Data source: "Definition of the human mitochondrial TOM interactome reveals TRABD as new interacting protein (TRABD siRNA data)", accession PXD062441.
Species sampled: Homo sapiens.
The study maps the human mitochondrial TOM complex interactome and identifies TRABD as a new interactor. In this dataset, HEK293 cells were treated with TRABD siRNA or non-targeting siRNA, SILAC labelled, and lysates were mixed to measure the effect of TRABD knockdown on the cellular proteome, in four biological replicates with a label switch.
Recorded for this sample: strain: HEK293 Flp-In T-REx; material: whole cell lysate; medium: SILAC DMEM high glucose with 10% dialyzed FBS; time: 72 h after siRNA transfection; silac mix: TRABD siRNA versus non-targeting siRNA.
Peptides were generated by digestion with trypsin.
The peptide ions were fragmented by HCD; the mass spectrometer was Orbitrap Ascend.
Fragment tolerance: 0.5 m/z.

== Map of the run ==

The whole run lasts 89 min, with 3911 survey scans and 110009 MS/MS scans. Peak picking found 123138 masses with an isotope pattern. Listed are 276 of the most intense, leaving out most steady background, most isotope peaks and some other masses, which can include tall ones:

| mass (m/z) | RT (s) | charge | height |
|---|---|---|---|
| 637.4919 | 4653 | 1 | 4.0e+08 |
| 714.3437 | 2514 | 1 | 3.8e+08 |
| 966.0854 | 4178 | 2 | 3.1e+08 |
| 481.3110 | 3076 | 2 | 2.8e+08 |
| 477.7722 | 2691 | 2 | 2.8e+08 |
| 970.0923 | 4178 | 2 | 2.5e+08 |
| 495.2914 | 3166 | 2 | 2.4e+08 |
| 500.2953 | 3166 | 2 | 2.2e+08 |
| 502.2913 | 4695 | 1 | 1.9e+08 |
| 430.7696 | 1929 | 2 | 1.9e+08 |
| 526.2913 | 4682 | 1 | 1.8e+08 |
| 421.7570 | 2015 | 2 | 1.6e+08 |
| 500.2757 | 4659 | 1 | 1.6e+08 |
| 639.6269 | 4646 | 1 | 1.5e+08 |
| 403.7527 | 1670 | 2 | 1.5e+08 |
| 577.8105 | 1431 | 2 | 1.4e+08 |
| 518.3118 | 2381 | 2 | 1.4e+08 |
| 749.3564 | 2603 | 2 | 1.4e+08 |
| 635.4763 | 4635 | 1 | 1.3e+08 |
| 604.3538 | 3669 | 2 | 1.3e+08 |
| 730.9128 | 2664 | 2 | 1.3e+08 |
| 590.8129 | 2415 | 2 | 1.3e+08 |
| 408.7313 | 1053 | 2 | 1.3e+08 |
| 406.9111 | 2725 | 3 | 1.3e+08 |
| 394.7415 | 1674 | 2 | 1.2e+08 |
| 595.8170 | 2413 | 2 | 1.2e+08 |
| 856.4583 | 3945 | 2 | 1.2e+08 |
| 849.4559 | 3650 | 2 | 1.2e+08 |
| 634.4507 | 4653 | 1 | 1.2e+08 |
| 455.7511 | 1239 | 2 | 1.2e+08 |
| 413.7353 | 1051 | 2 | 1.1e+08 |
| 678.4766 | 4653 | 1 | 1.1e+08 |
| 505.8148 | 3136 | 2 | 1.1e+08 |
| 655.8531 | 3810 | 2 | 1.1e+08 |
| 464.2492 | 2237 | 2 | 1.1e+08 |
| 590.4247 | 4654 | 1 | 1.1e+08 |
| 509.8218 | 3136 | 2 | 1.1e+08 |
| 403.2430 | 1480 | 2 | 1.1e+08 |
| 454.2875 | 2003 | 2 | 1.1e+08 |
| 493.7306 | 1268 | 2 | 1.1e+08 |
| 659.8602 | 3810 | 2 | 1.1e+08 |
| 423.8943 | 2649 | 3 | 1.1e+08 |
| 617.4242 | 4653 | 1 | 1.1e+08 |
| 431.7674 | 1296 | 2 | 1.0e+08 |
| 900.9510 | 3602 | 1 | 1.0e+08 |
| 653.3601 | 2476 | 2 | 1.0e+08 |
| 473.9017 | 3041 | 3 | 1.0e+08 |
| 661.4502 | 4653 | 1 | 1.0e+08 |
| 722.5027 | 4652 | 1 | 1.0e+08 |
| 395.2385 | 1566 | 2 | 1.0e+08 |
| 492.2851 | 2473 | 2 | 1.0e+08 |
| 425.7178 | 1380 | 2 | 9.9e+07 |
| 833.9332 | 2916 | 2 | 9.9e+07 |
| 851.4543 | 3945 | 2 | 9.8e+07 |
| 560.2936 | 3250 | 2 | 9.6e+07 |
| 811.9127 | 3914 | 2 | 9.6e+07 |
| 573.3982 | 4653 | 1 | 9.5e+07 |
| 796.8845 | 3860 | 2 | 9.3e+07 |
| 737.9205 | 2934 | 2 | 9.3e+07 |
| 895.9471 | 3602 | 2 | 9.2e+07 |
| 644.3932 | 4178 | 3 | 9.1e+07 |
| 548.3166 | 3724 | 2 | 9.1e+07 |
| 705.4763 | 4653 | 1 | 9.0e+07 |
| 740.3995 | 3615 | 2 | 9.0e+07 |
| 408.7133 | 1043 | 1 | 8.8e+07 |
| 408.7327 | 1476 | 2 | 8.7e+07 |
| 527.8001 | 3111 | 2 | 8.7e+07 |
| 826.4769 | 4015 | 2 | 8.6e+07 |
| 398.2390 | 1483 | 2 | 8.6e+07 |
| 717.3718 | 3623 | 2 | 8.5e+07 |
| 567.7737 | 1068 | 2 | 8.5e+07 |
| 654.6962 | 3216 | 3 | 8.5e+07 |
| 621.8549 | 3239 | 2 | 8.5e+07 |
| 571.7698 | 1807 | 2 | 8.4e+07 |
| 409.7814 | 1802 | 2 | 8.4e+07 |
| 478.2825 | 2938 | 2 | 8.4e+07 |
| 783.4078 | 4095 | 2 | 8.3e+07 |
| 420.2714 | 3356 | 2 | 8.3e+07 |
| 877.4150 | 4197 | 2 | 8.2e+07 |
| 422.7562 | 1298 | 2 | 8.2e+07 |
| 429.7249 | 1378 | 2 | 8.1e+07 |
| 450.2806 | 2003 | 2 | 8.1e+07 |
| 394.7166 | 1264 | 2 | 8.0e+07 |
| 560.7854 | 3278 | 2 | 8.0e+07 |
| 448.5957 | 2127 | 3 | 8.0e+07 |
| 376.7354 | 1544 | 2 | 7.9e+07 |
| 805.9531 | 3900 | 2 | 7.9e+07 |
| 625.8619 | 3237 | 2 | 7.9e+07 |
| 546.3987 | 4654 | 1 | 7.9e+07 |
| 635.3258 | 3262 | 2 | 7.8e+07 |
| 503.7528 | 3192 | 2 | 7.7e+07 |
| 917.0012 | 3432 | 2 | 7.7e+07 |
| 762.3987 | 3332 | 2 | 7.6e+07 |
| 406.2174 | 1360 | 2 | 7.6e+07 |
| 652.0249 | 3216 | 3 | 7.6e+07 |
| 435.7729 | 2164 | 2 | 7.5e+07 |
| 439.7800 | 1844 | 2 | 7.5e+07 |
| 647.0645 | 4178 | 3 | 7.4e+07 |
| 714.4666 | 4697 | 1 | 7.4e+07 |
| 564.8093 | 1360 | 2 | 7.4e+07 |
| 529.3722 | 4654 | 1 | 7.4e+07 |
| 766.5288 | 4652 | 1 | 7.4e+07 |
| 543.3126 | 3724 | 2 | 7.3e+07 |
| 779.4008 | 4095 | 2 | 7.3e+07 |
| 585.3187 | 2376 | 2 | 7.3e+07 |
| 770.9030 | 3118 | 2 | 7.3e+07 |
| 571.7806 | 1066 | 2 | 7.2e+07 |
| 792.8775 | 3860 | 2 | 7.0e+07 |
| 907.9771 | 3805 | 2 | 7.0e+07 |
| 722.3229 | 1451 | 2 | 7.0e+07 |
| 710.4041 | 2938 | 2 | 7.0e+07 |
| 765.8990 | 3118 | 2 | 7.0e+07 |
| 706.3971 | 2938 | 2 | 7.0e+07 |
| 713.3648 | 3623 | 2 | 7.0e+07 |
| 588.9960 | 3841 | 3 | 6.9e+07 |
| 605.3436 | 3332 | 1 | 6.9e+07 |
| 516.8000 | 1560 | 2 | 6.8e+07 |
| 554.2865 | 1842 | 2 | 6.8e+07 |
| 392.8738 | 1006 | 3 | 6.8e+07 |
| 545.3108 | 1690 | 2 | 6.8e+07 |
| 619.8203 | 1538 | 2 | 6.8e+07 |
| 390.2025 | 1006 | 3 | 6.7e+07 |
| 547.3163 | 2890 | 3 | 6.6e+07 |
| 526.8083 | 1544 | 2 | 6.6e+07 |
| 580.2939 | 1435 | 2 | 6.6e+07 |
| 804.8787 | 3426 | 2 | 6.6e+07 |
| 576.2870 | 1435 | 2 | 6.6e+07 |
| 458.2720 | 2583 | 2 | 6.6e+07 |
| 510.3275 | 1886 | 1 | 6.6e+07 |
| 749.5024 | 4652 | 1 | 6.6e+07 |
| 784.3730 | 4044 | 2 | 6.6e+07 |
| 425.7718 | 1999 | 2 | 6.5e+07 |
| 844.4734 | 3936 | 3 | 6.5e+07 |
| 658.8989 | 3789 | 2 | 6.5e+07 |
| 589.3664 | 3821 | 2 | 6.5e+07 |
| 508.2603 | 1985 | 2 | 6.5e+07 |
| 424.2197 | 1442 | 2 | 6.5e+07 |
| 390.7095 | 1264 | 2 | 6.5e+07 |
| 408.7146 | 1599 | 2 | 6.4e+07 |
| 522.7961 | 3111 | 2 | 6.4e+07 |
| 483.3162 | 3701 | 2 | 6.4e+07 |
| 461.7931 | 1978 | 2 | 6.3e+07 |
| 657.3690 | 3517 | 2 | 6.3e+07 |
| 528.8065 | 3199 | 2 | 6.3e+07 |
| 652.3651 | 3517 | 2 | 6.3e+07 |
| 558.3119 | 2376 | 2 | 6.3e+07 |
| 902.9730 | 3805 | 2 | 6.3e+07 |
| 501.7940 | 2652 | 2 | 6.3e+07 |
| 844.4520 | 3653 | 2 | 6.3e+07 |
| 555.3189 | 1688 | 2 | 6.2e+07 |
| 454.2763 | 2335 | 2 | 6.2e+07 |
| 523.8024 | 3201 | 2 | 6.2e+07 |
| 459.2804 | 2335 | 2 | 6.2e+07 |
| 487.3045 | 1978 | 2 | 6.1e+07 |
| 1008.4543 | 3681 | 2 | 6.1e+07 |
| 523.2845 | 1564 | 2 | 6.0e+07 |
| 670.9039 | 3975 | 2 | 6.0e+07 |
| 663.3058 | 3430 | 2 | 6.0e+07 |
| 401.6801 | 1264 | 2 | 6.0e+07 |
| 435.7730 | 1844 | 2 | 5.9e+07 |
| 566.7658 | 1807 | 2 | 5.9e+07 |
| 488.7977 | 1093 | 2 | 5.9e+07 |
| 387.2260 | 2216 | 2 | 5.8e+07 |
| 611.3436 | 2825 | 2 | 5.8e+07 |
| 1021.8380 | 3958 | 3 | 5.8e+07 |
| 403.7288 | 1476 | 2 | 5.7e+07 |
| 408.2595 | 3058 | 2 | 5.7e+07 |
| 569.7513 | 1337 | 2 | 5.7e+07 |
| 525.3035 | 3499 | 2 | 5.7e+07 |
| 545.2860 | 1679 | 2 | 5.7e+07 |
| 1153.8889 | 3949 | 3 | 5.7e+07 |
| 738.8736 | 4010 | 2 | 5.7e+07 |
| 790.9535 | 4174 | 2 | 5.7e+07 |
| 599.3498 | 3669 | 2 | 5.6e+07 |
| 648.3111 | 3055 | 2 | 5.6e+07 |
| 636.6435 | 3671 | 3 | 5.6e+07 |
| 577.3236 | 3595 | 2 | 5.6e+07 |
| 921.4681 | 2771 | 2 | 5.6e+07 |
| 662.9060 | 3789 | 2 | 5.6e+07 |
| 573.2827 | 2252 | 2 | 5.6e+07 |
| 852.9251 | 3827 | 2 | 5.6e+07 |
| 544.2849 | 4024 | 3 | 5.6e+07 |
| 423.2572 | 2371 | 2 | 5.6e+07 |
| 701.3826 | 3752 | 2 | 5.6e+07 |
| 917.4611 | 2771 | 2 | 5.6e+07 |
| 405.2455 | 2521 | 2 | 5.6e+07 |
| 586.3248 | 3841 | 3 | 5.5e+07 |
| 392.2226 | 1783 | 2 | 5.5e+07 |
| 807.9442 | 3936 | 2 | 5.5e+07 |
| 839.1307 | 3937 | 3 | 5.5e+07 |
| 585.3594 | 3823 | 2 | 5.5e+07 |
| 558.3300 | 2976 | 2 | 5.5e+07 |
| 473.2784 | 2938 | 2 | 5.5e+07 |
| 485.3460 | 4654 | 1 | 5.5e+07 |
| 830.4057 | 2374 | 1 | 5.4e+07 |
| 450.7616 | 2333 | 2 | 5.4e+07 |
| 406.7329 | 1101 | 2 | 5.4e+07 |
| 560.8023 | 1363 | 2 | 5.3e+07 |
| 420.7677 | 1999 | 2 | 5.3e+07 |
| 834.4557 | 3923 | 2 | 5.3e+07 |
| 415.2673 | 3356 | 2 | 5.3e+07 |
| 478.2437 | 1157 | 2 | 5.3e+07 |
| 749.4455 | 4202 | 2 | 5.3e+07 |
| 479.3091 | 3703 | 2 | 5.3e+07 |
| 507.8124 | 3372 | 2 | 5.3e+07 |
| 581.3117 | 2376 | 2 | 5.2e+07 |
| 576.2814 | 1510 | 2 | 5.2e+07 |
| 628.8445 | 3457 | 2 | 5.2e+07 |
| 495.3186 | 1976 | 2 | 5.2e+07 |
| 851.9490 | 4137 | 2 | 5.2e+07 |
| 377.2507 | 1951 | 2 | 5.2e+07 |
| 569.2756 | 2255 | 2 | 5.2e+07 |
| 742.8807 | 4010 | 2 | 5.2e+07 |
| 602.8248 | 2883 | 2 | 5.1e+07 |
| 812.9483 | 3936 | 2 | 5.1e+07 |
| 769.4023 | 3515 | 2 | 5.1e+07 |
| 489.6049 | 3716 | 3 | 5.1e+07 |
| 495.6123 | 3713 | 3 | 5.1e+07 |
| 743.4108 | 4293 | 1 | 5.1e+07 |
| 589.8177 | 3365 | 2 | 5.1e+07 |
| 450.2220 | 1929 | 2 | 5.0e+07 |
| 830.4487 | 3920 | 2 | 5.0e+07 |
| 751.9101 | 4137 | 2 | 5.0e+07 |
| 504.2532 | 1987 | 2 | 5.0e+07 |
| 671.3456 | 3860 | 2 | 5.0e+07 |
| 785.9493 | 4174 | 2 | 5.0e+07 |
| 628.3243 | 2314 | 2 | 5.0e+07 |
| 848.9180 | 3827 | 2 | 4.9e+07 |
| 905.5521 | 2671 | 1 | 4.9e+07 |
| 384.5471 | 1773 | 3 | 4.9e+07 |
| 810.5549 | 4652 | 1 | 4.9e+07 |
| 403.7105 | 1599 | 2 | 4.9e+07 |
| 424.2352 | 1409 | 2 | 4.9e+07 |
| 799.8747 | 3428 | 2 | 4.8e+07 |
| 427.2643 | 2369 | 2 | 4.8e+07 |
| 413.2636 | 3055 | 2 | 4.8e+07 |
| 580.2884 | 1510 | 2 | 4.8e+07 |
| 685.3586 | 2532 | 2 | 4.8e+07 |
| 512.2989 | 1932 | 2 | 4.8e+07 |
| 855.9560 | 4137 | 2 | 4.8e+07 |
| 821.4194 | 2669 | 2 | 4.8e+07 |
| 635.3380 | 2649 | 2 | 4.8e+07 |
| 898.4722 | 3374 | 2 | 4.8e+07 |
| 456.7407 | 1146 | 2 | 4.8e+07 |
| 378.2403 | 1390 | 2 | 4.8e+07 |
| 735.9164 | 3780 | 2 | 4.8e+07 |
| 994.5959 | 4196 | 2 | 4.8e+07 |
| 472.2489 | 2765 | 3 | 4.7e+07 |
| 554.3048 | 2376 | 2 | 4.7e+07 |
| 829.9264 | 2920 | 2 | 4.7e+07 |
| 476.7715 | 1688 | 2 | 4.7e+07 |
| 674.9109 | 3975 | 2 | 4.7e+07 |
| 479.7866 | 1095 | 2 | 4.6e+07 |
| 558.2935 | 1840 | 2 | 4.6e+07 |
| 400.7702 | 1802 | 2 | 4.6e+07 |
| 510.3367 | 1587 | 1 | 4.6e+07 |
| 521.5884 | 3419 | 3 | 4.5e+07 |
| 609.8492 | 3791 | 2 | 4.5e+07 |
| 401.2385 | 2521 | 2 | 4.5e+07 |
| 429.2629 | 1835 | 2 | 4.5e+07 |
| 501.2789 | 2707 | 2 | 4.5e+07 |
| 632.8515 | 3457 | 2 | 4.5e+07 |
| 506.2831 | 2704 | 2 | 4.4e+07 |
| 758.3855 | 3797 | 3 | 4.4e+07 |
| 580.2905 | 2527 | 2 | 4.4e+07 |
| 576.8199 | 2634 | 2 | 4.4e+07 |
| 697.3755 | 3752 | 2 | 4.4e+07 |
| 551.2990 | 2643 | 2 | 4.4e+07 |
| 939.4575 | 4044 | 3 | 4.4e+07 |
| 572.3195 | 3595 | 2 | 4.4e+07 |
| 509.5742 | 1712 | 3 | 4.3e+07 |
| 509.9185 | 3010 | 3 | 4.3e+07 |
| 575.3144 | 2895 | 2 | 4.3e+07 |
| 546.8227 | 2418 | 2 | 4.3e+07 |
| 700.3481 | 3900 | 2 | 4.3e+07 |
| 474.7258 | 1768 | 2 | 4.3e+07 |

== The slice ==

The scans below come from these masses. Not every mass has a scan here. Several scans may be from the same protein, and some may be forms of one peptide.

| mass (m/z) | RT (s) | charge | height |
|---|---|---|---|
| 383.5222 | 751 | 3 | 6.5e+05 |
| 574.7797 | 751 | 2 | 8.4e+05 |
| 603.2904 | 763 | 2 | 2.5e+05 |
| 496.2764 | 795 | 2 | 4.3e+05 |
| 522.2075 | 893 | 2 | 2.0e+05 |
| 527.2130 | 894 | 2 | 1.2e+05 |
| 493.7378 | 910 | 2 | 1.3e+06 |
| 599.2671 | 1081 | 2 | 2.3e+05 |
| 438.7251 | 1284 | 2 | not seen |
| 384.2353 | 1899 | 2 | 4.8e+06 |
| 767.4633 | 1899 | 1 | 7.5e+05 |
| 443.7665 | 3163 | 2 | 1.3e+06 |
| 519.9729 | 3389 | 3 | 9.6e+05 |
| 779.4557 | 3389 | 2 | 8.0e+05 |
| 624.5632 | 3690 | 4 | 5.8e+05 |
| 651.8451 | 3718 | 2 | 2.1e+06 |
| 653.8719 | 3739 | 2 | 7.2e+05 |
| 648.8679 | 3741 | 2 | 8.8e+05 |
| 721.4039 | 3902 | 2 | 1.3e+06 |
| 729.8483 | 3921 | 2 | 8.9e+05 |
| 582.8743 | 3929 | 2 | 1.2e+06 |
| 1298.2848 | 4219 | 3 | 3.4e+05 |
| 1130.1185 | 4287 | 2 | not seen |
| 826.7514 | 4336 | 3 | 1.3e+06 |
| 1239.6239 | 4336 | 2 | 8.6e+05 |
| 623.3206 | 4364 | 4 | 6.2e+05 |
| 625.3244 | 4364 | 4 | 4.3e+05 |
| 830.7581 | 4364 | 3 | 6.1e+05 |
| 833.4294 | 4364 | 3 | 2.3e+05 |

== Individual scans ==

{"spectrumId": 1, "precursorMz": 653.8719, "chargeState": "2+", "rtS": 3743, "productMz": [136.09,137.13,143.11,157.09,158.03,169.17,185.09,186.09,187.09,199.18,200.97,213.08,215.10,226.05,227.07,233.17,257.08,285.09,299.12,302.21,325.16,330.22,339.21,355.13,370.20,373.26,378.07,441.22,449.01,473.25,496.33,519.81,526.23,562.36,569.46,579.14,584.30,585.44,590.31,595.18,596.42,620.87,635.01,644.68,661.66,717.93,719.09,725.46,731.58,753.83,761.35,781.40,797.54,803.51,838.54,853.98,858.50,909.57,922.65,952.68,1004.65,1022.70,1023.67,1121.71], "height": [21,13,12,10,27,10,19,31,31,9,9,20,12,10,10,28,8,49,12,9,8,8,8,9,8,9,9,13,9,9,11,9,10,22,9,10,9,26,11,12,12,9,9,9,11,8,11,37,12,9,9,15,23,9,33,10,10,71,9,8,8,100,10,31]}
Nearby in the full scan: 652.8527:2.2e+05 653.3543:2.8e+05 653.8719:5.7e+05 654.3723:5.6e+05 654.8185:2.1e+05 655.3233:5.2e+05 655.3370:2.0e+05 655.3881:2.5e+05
Fragment annotation:
185.09	y1
562.36	y4
725.46	y5
838.54	y6
909.57	y7
1022.70	y8
1121.71	y9
186.09	b2
285.09	b3
330.22	y2-H2O
1004.65	y8-H2O
169.17	b2-NH3
257.08	a3
370.20	a4
136.09	imm. Y
1023.67	y8 13C
Putative peptide: NAVLAIYTIYR[+10.0083], 99%
Source protein: Coatomer subunit beta (COPB1, P53618)

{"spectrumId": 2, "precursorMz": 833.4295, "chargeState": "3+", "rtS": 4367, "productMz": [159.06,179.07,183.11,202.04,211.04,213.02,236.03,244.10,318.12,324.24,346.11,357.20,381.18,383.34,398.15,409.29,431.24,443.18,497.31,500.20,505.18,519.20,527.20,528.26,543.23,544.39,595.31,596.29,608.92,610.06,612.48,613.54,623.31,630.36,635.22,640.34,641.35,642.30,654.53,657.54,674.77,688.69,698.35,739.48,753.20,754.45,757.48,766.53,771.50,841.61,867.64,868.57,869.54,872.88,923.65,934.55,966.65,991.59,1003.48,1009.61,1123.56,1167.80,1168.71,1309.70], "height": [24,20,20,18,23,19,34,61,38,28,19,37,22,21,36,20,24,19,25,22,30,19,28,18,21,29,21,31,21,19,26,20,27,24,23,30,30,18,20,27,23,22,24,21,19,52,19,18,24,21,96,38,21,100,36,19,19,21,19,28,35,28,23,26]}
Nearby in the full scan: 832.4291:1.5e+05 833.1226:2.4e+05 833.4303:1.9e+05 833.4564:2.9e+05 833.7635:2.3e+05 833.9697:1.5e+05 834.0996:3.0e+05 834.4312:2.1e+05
Fragment annotation:
398.15	y3
497.31	y4
757.48	y6
1009.61	y8
872.88	y15++
641.35	b5
754.45	b6
966.65	b8
991.59	y8-H2O
244.10	b2-H2O
623.31	b5-H2O or b11-H2O++
739.48	y6-H2O or b19+++
Putative peptide: NFEHLIPDAPELIHDFLVNEK[+8.0142], 99%
Source protein: Coatomer subunit beta (COPB1, P53618)

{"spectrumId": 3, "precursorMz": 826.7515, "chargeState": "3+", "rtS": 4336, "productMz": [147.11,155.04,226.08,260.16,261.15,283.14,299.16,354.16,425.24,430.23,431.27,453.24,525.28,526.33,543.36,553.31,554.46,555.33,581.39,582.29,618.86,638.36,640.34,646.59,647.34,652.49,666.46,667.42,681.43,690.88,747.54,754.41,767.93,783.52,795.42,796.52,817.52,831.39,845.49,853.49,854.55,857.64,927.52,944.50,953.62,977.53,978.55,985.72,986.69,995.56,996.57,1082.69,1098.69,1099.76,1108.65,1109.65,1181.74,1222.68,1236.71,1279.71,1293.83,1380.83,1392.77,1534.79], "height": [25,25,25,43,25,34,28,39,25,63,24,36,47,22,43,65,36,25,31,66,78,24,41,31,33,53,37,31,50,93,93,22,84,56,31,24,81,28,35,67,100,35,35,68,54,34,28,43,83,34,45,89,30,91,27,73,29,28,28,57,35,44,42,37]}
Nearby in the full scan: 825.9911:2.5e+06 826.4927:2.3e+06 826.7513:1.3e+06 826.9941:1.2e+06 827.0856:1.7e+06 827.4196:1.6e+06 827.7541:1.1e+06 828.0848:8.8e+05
Fragment annotation:
155.04	y1
581.39	y5
652.49	y6
783.52	y7
854.55	y8
953.62	y9
1082.69	y10
1181.74	y11
1380.83	y14
690.88	y14++
1534.79	y16
767.93	y16++
817.52	y17++
299.16	b3
845.49	b8
944.50	b9
1098.69	b11
640.34	b14-H2O++
754.41	b16-H2O++
Putative peptide: NAIDDGC[+57.0215]VVPGAGAVEVAMAEALIK[+8.0142], 99%
Source protein: T-complex protein 1 subunit zeta (CCT6A, P40227)

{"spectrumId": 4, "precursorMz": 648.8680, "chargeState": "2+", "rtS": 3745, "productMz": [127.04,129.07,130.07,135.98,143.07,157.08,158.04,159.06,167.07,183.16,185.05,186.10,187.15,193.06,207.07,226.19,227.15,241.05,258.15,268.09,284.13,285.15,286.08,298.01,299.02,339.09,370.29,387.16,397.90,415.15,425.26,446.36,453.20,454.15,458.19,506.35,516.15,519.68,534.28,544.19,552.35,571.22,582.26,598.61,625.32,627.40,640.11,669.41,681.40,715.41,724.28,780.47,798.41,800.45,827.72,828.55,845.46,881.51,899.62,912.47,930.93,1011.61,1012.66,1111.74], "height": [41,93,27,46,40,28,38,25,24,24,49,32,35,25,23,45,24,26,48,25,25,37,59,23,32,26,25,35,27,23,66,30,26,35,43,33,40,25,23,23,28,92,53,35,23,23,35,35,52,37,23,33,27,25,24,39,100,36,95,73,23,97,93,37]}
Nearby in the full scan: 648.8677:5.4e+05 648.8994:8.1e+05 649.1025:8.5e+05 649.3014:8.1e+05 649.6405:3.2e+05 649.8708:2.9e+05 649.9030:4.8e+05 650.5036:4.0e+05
Relative to scan 1, the neutral mass is about 10.01 Da lighter. The peaks in common include that scan's b3. Shifted by that mass: that scan's y4 to 552.35, y5 to 715.41, y6 to 828.55, y7 to 899.62, y8 to 1012.66.
Fragment annotation:
552.35	y4
715.41	y5
828.55	y6
899.62	y7
1012.66	y8
1111.74	y9
285.15	b3
157.08	y1-H2O
534.28	y4-H2O
268.09	b3-NH3
370.29	a4
640.11	parent-H2O++
Putative peptide: NAVLAIYTIYR, 99%
Source protein: Coatomer subunit beta (COPB1, P53618)

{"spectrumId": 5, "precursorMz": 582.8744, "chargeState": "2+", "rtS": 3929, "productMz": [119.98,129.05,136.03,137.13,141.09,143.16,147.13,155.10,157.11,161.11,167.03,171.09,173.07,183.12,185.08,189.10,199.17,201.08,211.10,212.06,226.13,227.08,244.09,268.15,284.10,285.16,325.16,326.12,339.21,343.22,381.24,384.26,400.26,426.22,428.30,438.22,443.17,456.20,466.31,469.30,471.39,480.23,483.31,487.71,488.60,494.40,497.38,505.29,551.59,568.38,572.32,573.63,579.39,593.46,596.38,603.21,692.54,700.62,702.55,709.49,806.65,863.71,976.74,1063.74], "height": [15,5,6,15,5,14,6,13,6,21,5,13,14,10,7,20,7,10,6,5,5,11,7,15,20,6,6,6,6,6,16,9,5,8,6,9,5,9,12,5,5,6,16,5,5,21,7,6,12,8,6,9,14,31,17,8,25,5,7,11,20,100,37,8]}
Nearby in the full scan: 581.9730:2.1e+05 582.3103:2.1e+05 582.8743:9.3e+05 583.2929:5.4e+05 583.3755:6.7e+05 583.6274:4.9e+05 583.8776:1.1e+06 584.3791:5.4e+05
Fragment annotation:
155.10	y1
268.15	y2
381.24	y3
494.40	y4
593.46	y5
692.54	y6
806.65	y7
863.71	y8
976.74	y9
1063.74	y10
189.10	b2
572.32	b6
137.13	y1-H2O
171.09	b2-H2O
284.10	b3-H2O
456.20	b5-NH3
161.11	a2
Putative peptide: TSLGNVVLLLK[+8.0142], 99%
Source protein: Pre-mRNA-splicing factor ATP-dependent RNA helicase DHX16 (DHX16, O60231)

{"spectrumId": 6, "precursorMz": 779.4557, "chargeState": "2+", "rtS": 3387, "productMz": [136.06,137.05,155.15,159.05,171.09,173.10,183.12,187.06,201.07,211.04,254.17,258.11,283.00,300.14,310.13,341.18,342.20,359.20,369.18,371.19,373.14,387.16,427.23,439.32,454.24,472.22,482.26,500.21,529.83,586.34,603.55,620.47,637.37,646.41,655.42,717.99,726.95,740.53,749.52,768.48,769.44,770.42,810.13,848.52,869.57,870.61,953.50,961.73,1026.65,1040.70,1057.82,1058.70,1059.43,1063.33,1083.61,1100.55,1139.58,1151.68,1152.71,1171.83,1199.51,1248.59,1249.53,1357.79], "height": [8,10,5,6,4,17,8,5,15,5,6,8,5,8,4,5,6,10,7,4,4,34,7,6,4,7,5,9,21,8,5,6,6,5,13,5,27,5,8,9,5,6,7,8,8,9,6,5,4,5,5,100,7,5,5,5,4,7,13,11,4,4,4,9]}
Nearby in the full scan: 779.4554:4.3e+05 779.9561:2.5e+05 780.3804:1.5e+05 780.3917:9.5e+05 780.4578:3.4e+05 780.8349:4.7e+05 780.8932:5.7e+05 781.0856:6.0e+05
Fragment annotation:
155.15	y1
620.47	y5
749.52	y6
848.52	y7
961.73	y8
1058.70	y9
529.83	y9++
1171.83	y10
586.34	y10++
1357.79	y12
201.07	b2
258.11	b3
387.16	b4
500.21	b5
137.05	y1-H2O
1040.70	y9-H2O
726.95	y13-H2O++
183.12	b2-H2O
369.18	b4-H2O
482.26	b5-H2O
1249.53	b12-H2O
173.10	a2
359.20	a4
770.42	parent-H2O++
Putative peptide: SLGEIPIVESEIK[+8.0142]K[+8.0142], 99%
Source protein: Coatomer subunit beta (COPB1, P53618)

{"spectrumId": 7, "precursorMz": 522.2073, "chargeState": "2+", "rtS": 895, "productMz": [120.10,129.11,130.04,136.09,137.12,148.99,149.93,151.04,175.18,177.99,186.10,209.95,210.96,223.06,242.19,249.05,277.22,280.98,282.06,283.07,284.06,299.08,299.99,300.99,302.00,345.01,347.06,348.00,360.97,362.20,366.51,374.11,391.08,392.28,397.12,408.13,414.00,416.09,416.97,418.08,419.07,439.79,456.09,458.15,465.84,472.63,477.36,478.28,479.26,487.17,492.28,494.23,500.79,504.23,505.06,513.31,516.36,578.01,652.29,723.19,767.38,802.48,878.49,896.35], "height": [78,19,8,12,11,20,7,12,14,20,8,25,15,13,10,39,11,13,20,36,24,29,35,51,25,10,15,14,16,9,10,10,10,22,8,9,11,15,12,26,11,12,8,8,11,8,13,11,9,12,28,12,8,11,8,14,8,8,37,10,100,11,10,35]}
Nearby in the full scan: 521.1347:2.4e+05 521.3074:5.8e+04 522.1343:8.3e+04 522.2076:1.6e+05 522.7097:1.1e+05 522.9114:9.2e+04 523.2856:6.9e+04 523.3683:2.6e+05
Fragment annotation:
175.18	y1
391.08	y3
492.28	y4
652.29	y5
767.38	y6
896.35	y7
277.22	b2
392.28	b3
374.11	b3-H2O
249.05	a2
513.31	parent-H2O++
Putative peptide: FEDC[+57.0215]TSER, 99%
Source protein: Pre-mRNA-splicing factor ATP-dependent RNA helicase DHX16 (DHX16, O60231)

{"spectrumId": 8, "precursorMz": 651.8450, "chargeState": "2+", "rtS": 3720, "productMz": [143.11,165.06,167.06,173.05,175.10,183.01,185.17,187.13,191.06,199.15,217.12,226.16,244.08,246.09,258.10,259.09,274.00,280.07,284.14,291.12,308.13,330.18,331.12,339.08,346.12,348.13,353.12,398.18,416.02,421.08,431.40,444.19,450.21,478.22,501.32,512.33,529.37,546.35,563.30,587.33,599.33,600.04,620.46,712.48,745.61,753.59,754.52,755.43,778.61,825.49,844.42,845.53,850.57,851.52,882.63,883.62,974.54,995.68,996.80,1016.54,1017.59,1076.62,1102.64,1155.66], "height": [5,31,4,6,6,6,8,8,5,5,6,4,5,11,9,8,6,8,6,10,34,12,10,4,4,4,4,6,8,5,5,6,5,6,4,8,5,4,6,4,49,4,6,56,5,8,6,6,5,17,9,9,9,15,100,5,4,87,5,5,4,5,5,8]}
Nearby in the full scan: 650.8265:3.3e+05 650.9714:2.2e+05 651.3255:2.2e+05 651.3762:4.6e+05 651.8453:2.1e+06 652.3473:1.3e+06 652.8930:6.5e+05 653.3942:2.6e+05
Fragment annotation:
185.17	y1
398.18	y3
512.33	y4
599.33	y5
712.48	y6
825.49	y7
882.63	y8
995.68	y9
1155.66	y10
308.13	b2
478.22	b4
167.06	y1-H2O
280.07	a2
450.21	a4
563.30	a5
291.12	b2-NH3 or y5-H2O++
883.62	y8 13C
996.80	y9 13C
Putative peptide: FC[+57.0215]LGLLSNVNR[+10.0083], 99%
Source protein: Mothers against decapentaplegic homolog 5 (SMAD5, Q99717) (or a close relative)

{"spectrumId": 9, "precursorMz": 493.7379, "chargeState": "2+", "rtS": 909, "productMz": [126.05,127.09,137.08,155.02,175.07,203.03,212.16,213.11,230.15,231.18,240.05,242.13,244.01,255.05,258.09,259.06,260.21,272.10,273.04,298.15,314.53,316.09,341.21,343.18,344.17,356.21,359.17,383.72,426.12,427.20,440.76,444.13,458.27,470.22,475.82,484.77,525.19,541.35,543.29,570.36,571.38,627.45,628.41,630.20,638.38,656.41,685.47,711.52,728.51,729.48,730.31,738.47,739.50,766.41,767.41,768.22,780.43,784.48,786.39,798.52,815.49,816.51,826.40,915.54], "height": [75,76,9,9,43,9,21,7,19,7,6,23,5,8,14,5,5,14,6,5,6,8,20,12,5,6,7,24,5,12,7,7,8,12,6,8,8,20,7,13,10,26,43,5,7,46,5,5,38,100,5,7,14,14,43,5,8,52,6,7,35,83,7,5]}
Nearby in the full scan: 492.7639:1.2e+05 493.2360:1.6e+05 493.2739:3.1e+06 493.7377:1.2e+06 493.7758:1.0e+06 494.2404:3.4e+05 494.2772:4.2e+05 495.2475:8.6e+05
Fragment annotation:
155.02	y1
242.13	y2
341.21	y3
470.22	y4
541.35	y5
656.41	y6
784.48	y7
915.54	y8
458.27	y8++
203.03	b2
137.08	y1-H2O
638.38	y6-H2O
766.41	y7-H2O
383.72	y7-H2O++
175.07	a2
484.77	parent-H2O++
Putative peptide: AMQDAEVSK[+8.0142], 99%
Source protein: Stress-70 protein, mitochondrial (HSPA9, P38646)

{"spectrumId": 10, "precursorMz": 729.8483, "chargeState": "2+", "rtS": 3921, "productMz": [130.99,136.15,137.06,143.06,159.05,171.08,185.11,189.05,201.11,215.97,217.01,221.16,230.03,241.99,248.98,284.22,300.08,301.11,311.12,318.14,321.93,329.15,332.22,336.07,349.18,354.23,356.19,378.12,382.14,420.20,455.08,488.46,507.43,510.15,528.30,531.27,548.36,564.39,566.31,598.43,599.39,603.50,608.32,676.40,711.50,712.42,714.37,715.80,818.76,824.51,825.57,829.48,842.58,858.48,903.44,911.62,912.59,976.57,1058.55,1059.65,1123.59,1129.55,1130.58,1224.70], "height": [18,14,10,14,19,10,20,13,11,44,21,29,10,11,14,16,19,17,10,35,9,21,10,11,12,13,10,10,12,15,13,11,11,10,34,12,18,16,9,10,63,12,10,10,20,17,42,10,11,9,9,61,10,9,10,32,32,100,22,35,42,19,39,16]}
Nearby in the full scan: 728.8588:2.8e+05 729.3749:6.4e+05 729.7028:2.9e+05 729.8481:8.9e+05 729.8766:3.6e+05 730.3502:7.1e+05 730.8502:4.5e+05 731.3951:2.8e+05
Fragment annotation:
185.11	y1
332.22	y2
528.30	y4
599.39	y5
714.37	y6
829.48	y7
976.57	y8
1123.59	y9
1224.70	y10
336.07	b3
318.14	b3-H2O
903.44	a8
Putative peptide: FSTFFDDAPVFR[+10.0083], 99%
Source protein: Pre-mRNA-splicing factor ATP-dependent RNA helicase DHX16 (DHX16, O60231)

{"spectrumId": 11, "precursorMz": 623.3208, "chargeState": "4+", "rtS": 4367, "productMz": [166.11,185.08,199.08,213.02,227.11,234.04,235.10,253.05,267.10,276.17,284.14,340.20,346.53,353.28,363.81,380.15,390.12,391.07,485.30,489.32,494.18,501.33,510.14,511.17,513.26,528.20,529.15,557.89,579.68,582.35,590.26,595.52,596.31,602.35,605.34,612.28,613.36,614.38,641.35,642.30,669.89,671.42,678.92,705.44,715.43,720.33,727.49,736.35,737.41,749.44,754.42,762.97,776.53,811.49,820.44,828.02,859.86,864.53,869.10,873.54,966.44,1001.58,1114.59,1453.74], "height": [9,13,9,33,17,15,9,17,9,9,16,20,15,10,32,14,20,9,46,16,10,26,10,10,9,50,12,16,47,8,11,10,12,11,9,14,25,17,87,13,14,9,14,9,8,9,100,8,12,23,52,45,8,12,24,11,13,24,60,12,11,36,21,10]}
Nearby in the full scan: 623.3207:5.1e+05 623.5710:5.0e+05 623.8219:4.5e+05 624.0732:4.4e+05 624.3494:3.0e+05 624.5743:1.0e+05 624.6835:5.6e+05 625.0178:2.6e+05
Against scan 2, this peptide measures about 8.01 Da lighter. The peaks in common include that scan's b5, b6 and b8. Moved by the same mass, divided by the ion's charge: that scan's y3 to 390.12, y4 to 489.32, y6 to 749.44, y8 to 1001.58, y15++ to 869.10.
Fragment annotation:
276.17	y2
390.12	y3
489.32	y4
602.35	y5
749.44	y6
864.53	y7
1001.58	y8
501.33	y8++
1114.59	y9
557.89	y9++
678.92	y11++
1453.74	y12
727.49	y12++
485.30	y12+++
762.97	y13++
820.44	y14++
869.10	y15++
579.68	y15+++
528.20	b4
641.35	b5
754.42	b6
966.44	b8
605.34	y10-H2O++
669.89	y11-H2O++
811.49	y14-H2O++
737.41	b6-NH3
613.36	a5
736.35	b6-H2O or b13-H2O++
529.15	b4 13C
642.30	b5 13C
Putative peptide: NFEHLIPDAPELIHDFLVNEK, 99%
Source protein: Coatomer subunit beta (COPB1, P53618)

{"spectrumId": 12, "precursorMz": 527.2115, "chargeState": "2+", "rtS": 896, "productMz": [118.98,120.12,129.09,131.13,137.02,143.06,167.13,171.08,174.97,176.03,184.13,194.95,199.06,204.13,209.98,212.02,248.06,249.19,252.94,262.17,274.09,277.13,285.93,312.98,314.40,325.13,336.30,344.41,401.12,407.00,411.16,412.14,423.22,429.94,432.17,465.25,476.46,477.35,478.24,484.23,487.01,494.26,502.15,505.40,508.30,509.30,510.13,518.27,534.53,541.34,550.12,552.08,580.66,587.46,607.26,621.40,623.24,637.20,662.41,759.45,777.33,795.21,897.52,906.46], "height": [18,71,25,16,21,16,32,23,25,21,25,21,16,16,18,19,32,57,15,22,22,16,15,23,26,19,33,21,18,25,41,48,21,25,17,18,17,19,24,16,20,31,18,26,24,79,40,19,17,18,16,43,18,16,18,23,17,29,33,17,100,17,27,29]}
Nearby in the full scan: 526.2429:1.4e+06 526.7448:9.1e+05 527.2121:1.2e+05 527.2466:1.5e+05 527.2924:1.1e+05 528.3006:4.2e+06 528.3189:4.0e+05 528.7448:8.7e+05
Relative to scan 7, the neutral mass is about 10.01 Da heavier. Recurring here: that scan's b2. Shifted by that mass: scan 7's y3 to 401.12, y4 to 502.15, y5 to 662.41, y6 to 777.33, y7 to 906.46.
Fragment annotation:
314.40	y2
401.12	y3
502.15	y4
662.41	y5
777.33	y6
906.46	y7
277.13	b2
552.08	b4
167.13	y1-H2O
249.19	a2
518.27	parent-H2O++
Putative peptide: FEDC[+57.0215]TSER[+10.0083], 99%
Source protein: Pre-mRNA-splicing factor ATP-dependent RNA helicase DHX16 (DHX16, O60231)

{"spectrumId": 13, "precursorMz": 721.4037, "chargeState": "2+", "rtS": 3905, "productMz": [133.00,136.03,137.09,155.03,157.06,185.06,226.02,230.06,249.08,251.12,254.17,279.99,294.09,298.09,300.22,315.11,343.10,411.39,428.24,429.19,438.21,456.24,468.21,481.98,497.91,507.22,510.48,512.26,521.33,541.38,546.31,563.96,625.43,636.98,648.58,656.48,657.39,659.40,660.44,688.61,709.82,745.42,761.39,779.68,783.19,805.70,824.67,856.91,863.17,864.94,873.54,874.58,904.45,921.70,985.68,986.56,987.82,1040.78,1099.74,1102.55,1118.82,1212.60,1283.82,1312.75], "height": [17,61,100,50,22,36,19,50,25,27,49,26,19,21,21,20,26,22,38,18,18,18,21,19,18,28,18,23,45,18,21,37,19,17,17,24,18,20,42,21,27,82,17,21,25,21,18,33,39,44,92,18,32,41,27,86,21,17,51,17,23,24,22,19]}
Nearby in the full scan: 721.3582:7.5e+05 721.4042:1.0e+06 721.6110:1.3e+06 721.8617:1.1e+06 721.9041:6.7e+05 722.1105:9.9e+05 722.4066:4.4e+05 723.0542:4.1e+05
Fragment annotation:
185.06	y1
300.22	y2
428.24	y3
541.38	y4
688.61	y5
745.42	y6
873.54	y7
986.56	y8
1099.74	y9
1212.60	y10
1283.82	y11
230.06	b3
343.10	b4
456.24	b5
438.21	b5-H2O
315.11	a4
874.58	y7 13C
Putative peptide: TGALLLQGFIQDR[+10.0083], 99%
Source protein: Apoptosis regulator BAX (BAX, Q07812)

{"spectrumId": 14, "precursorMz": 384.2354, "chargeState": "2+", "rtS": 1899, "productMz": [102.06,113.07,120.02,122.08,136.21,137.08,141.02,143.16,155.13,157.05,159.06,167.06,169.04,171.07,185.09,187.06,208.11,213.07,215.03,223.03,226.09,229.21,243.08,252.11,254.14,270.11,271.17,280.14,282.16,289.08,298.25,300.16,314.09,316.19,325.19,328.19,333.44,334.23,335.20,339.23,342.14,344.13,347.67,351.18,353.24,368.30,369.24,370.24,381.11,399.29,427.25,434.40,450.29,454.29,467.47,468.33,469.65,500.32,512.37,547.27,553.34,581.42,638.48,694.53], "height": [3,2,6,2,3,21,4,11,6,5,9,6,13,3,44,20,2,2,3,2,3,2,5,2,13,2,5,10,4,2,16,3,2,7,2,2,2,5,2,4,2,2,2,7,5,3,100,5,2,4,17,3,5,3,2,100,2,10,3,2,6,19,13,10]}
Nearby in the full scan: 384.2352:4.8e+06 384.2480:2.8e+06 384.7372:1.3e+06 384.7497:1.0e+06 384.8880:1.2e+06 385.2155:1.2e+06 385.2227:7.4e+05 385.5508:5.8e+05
Fragment annotation:
185.09	y1
298.25	y2
369.24	y3
468.33	y4
581.42	y5
638.48	y6
187.06	b2
300.16	b3
399.29	b4
280.14	y2-H2O
169.04	b2-H2O
282.16	b3-H2O
102.06	a1
159.06	a2
370.24	y3 13C
Putative peptide: EGIVALR[+10.0083], 99%
Source protein: T-complex protein 1 subunit zeta (CCT6A, P40227)

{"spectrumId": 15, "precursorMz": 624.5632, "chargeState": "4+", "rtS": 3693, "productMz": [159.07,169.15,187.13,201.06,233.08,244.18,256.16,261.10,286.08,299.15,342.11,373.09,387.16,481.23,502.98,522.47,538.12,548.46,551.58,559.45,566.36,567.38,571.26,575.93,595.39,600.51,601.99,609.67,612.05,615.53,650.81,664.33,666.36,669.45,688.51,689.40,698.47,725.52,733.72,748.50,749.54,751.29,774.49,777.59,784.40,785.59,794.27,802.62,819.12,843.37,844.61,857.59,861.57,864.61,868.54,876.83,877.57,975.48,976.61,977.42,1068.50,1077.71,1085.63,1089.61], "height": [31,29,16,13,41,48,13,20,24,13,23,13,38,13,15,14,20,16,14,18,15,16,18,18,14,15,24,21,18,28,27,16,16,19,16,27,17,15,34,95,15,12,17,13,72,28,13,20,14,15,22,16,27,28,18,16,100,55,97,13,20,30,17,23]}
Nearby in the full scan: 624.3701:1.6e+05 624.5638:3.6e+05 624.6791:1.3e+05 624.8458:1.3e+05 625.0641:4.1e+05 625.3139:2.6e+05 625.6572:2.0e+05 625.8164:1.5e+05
Fragment annotation:
256.16	y2
669.45	y5
784.40	y6
698.47	y11++
733.72	y12++
877.57	y14++
975.48	y16++
650.81	y16+++
1068.50	y18++
261.10	b2
233.08	a2
689.40	b12++ or y11-H2O++
159.07	imm. W
785.59	y6 13C
Putative peptide: LFVGEPVWTAYNR[+10.0083]PADHFEAR[+10.0083], 99%
Source protein: Acireductone dioxygenase (ADI1, Q9BV57)

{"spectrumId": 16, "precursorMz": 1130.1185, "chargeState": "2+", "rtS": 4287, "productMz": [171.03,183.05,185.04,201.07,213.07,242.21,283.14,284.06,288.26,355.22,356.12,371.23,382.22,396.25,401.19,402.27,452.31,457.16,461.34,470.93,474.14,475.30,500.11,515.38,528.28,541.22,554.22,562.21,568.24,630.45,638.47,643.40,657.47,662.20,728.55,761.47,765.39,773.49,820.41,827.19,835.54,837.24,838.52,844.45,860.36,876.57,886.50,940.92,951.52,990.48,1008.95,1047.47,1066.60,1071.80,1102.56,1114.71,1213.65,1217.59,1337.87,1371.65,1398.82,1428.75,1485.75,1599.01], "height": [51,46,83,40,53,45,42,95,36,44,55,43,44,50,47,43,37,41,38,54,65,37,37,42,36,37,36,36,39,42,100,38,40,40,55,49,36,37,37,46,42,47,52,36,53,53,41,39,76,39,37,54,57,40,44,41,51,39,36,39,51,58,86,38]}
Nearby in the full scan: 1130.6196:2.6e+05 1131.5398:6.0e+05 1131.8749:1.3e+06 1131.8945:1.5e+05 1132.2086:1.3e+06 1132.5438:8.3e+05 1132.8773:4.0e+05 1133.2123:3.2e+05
Fragment annotation:
283.14	y2
396.25	y3
638.47	y5
838.52	y7
951.52	y8
1066.60	y9
1213.65	y10
1371.65	y12
1428.75	y13
1485.75	y14
1599.01	y15
213.07	b2
284.06	b3
528.28	b5-H2O
185.04	a2
Putative peptide: VIAVYDLGGGTFDISILEIQK[+8.0142], 99%
Source protein: Stress-70 protein, mitochondrial (HSPA9, P38646)

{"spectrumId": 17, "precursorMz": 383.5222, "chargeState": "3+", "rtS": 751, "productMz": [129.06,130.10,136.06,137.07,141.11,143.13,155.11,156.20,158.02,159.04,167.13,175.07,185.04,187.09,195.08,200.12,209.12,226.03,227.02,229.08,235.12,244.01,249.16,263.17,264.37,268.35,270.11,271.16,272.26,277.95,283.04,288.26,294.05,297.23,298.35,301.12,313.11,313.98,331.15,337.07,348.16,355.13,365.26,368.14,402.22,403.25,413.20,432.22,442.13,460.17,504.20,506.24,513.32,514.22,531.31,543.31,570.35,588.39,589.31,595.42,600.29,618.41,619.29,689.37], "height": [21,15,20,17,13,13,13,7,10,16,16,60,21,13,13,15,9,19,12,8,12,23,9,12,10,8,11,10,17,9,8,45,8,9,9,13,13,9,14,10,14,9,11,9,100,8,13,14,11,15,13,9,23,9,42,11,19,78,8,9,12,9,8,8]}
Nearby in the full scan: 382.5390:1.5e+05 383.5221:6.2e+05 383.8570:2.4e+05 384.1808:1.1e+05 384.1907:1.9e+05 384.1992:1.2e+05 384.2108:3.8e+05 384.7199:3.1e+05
Fragment annotation:
175.07	y1
288.26	y2
402.22	y3
531.31	y4
588.39	y5
689.37	y6
331.15	b3
460.17	b4
313.11	b3-H2O
442.13	b4-H2O
403.25	y3 13C
589.31	y5 13C
Putative peptide: KDSETGENIR, 99%
Source protein: Stress-70 protein, mitochondrial (HSPA9, P38646)

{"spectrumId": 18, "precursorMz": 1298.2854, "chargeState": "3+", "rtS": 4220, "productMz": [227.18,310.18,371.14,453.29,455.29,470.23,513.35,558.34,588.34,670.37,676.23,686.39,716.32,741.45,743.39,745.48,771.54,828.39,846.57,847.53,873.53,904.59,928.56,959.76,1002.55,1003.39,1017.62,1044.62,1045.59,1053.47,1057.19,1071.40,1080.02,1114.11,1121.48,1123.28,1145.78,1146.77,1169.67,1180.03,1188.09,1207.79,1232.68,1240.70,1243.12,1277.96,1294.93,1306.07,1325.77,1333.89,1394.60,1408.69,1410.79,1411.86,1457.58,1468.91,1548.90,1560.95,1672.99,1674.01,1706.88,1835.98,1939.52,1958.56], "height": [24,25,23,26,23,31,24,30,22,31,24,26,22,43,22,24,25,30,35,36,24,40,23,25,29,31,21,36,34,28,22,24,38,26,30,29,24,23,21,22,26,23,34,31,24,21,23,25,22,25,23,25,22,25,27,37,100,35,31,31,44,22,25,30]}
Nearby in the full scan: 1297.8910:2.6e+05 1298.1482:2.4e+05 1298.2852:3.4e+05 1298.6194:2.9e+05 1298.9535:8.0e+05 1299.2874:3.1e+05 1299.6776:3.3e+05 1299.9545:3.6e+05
Fragment annotation:
470.23	y4
847.53	y7
1408.69	y12
1080.02	y19++
1180.03	y21++
1294.93	y23++
1468.91	y26++
1017.62	y27+++
1207.79	b23++
1243.12	b24++
453.29	y4-NH3
1333.89	y11-H2O
310.18	b3-H2O
588.34	a6
928.56	a10
Putative peptide: LTLAC[+57.0215]GGVALNSFDDLSPDC[+57.0215]LGHAGLVYEYTLGEEK[+8.0142], 90%
Source protein: T-complex protein 1 subunit zeta (CCT6A, P40227)

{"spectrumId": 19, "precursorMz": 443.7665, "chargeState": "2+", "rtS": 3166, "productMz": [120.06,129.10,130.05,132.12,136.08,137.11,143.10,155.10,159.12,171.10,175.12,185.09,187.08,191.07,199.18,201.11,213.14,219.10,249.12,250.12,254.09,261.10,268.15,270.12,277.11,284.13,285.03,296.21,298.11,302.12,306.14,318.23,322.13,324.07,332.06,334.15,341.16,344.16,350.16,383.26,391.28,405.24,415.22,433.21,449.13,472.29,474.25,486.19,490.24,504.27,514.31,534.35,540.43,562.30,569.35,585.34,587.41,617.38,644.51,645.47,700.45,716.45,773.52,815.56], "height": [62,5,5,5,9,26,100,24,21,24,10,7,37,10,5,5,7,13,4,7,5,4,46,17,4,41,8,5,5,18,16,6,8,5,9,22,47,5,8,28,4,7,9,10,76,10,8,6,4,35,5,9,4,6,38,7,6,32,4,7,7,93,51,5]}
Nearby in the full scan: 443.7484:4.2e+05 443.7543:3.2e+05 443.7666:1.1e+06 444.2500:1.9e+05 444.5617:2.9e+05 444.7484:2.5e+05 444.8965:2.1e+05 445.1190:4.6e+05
Fragment annotation:
155.10	y1
341.16	y2
504.27	y3
617.38	y4
716.45	y5
773.52	y6
171.10	b2
270.12	b3
383.26	b4
137.11	y1-H2O
486.19	y3-H2O
143.10	a2
136.08	imm. Y
159.12	imm. W
Putative peptide: LGVLYWK[+8.0142], 99%
Source protein: Acireductone dioxygenase (ADI1, Q9BV57)

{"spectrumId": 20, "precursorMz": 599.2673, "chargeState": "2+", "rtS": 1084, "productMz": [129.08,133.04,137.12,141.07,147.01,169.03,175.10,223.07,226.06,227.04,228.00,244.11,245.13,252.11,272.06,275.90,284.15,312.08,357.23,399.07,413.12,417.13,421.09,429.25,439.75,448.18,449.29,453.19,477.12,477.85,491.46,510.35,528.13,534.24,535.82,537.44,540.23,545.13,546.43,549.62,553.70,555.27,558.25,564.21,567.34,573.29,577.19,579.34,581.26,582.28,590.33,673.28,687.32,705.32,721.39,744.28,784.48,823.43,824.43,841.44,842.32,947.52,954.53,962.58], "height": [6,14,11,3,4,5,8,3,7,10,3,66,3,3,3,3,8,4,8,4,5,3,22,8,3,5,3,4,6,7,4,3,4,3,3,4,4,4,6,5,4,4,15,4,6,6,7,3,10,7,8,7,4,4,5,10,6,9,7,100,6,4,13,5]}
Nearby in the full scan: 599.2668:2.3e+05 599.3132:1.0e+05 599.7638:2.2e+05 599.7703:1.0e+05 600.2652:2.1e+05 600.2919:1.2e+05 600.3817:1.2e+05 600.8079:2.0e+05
Fragment annotation:
429.25	y3
558.25	y4
673.28	y5
744.28	y6
841.44	y7
421.09	y7++
954.53	y8
244.11	b2
357.23	b3
137.12	y1-H2O
540.23	y4-H2O
823.43	y7-H2O
226.06	b2-H2O
227.04	b2-NH3
842.32	y7 13C
Putative peptide: DQLPADEC[+57.0215]NK[+8.0142], 99%
Source protein: Stress-70 protein, mitochondrial (HSPA9, P38646)

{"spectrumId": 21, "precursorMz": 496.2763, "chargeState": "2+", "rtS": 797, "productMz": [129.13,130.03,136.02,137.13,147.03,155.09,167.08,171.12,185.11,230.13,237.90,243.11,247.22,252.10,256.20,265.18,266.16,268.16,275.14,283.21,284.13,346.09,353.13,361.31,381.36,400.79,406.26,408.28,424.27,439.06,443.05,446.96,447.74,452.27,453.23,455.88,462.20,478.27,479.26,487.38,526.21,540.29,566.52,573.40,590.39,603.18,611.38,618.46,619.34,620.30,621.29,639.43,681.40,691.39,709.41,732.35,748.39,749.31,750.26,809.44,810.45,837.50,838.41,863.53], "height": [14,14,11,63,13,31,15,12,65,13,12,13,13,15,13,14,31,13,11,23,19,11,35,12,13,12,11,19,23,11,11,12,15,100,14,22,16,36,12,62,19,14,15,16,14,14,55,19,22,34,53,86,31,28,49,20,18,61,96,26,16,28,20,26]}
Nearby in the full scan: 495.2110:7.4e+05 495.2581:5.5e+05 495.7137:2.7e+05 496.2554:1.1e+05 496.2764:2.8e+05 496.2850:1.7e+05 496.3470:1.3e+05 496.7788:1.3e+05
Fragment annotation:
155.09	y1
283.21	y2
540.29	y4
611.38	y5
268.16	b2
381.36	b3
452.27	b4
709.41	b6
837.50	b7
137.13	y1-H2O
265.18	y2-H2O
691.39	b6-H2O
487.38	parent-H2O++
453.23	b4 13C
838.41	b7 13C
Putative peptide: R[+10.0083]TIAPC[+57.0215]QK[+8.0142], 99%
Source protein: Stress-70 protein, mitochondrial (HSPA9, P38646)

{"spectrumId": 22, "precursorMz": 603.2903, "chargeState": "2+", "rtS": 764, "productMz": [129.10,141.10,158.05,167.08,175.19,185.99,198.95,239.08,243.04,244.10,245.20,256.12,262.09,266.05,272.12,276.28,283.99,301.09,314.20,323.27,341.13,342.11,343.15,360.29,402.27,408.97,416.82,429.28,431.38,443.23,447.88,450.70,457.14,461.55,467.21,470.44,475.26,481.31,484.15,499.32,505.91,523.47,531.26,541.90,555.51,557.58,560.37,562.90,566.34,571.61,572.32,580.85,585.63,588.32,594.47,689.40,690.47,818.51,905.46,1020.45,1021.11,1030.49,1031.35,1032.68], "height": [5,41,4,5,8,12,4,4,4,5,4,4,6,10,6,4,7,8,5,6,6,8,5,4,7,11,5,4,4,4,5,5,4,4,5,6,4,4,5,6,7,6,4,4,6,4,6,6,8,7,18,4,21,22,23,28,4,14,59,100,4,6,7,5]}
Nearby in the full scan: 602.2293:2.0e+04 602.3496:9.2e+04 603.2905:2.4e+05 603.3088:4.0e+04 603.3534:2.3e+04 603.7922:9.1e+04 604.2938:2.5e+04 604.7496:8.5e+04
Compared with scan 17, this peptide measures about 57.02 Da heavier. Recurring here: that scan's y1, y3, y4, y5 and y6.
Fragment annotation:
175.19	y1
402.27	y3
531.26	y4
588.32	y5
689.40	y6
818.51	y7
905.46	y8
1020.45	y9
185.99	b1
301.09	b2
499.32	b4-H2O
360.29	a3
594.47	parent-H2O++
690.47	y6 13C
Putative peptide: [+57.0215]-KDSETGENIR, 80%; K[+57.0215]DSETGENIR, 10%
Source protein: Stress-70 protein, mitochondrial (HSPA9, P38646)

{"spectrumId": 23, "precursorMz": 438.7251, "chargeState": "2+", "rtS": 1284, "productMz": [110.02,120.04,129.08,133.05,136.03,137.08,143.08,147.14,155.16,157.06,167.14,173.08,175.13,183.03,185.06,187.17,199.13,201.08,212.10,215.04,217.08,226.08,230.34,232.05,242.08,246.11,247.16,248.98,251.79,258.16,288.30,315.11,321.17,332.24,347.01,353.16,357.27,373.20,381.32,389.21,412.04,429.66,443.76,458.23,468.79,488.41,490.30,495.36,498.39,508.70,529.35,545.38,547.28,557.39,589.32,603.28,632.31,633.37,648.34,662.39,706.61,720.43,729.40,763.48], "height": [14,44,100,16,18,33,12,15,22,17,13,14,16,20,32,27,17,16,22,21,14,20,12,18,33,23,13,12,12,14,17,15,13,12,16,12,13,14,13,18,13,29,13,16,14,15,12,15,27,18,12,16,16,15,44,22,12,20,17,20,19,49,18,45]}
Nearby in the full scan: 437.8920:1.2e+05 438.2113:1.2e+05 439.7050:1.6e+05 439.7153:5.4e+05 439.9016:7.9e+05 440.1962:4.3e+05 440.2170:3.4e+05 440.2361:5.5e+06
Fragment annotation:
185.06	y1
332.24	y2
389.21	y3
490.30	y4
547.28	y5
763.48	y7
201.08	b2
545.38	b6
167.14	y1-H2O
183.03	b2-H2O
173.08	a2
429.66	parent-H2O++
120.04	imm. F
Putative peptide: ISEGTGFR[+10.0083], 99%
Source protein: Probable ATP-dependent RNA helicase DDX52 (DDX52, Q9Y2R4)

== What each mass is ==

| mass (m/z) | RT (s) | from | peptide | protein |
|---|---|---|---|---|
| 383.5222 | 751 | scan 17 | KDSETGENIR | HSPA9 |
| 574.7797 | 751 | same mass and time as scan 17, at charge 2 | KDSETGENIR | HSPA9 |
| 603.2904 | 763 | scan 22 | [+57.0215]-KDSETGENIR (site uncertain) | HSPA9 |
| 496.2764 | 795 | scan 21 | R[+10.0083]TIAPC[+57.0215]QK[+8.0142] | HSPA9 |
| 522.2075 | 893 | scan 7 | FEDC[+57.0215]TSER | DHX16 |
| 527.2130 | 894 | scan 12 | FEDC[+57.0215]TSER[+10.0083] | DHX16 |
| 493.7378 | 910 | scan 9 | AMQDAEVSK[+8.0142] | HSPA9 |
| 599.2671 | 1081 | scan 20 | DQLPADEC[+57.0215]NK[+8.0142] | HSPA9 |
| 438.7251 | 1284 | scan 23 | ISEGTGFR[+10.0083] | DDX52 |
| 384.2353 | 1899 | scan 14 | EGIVALR[+10.0083] | CCT6A |
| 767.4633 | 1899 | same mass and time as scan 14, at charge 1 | EGIVALR[+10.0083] | CCT6A |
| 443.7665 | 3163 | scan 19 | LGVLYWK[+8.0142] | ADI1 |
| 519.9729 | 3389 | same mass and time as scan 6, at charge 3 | SLGEIPIVESEIK[+8.0142]K[+8.0142] | COPB1 |
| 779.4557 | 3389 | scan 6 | SLGEIPIVESEIK[+8.0142]K[+8.0142] | COPB1 |
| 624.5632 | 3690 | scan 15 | LFVGEPVWTAYNR[+10.0083]PADHFEAR[+10.0083] | ADI1 |
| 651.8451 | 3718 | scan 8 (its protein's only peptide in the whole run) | FC[+57.0215]LGLLSNVNR[+10.0083] | SMAD5 (or a close relative) (rests on one peptide) |
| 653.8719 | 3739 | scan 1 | NAVLAIYTIYR[+10.0083] | COPB1 |
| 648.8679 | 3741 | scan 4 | NAVLAIYTIYR | COPB1 |
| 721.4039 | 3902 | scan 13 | TGALLLQGFIQDR[+10.0083] | BAX |
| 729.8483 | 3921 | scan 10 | FSTFFDDAPVFR[+10.0083] | DHX16 |
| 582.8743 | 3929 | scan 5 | TSLGNVVLLLK[+8.0142] | DHX16 |
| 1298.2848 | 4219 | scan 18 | LTLAC[+57.0215]GGVALNSFDDLSPDC[+57.0215]LGHAGLVYEYTLGEEK[+8.0142] | CCT6A |
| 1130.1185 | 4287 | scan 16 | VIAVYDLGGGTFDISILEIQK[+8.0142] | HSPA9 |
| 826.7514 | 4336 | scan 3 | NAIDDGC[+57.0215]VVPGAGAVEVAMAEALIK[+8.0142] | CCT6A |
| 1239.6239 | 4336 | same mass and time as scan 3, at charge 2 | NAIDDGC[+57.0215]VVPGAGAVEVAMAEALIK[+8.0142] | CCT6A |
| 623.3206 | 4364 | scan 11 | NFEHLIPDAPELIHDFLVNEK | COPB1 |
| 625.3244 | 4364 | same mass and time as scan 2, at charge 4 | NFEHLIPDAPELIHDFLVNEK[+8.0142] | COPB1 |
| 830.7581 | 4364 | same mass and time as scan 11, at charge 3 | NFEHLIPDAPELIHDFLVNEK | COPB1 |
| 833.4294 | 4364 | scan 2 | NFEHLIPDAPELIHDFLVNEK[+8.0142] | COPB1 |

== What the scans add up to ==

- Scans 1, 2, 4, 6 and 11: 3 peptides of Coatomer subunit beta (COPB1, P53618). These scans cover residues 154-185 and 482-495 of its 953 residues.
- Scans 3, 14 and 18: 3 peptides of T-complex protein 1 subunit zeta (CCT6A, P40227). These scans cover residues 308-314, 324-359 and 400-424 of its 531 residues.
- Scans 5, 7, 10 and 12: 3 peptides of Pre-mRNA-splicing factor ATP-dependent RNA helicase DHX16 (DHX16, O60231). These scans cover residues 483-490, 560-571 and 758-768 of its 1041 residues.
- Scans 9, 16, 17, 20, 21 and 22: 5 peptides of Stress-70 protein, mitochondrial (HSPA9, P38646). These scans cover residues 239-259, 361-377, 601-610 and 625-634 of its 679 residues.
- Scans 15 and 19: 2 peptides of Acireductone dioxygenase (ADI1, Q9BV57). These scans cover residues 34-40 and 148-168 of its 179 residues.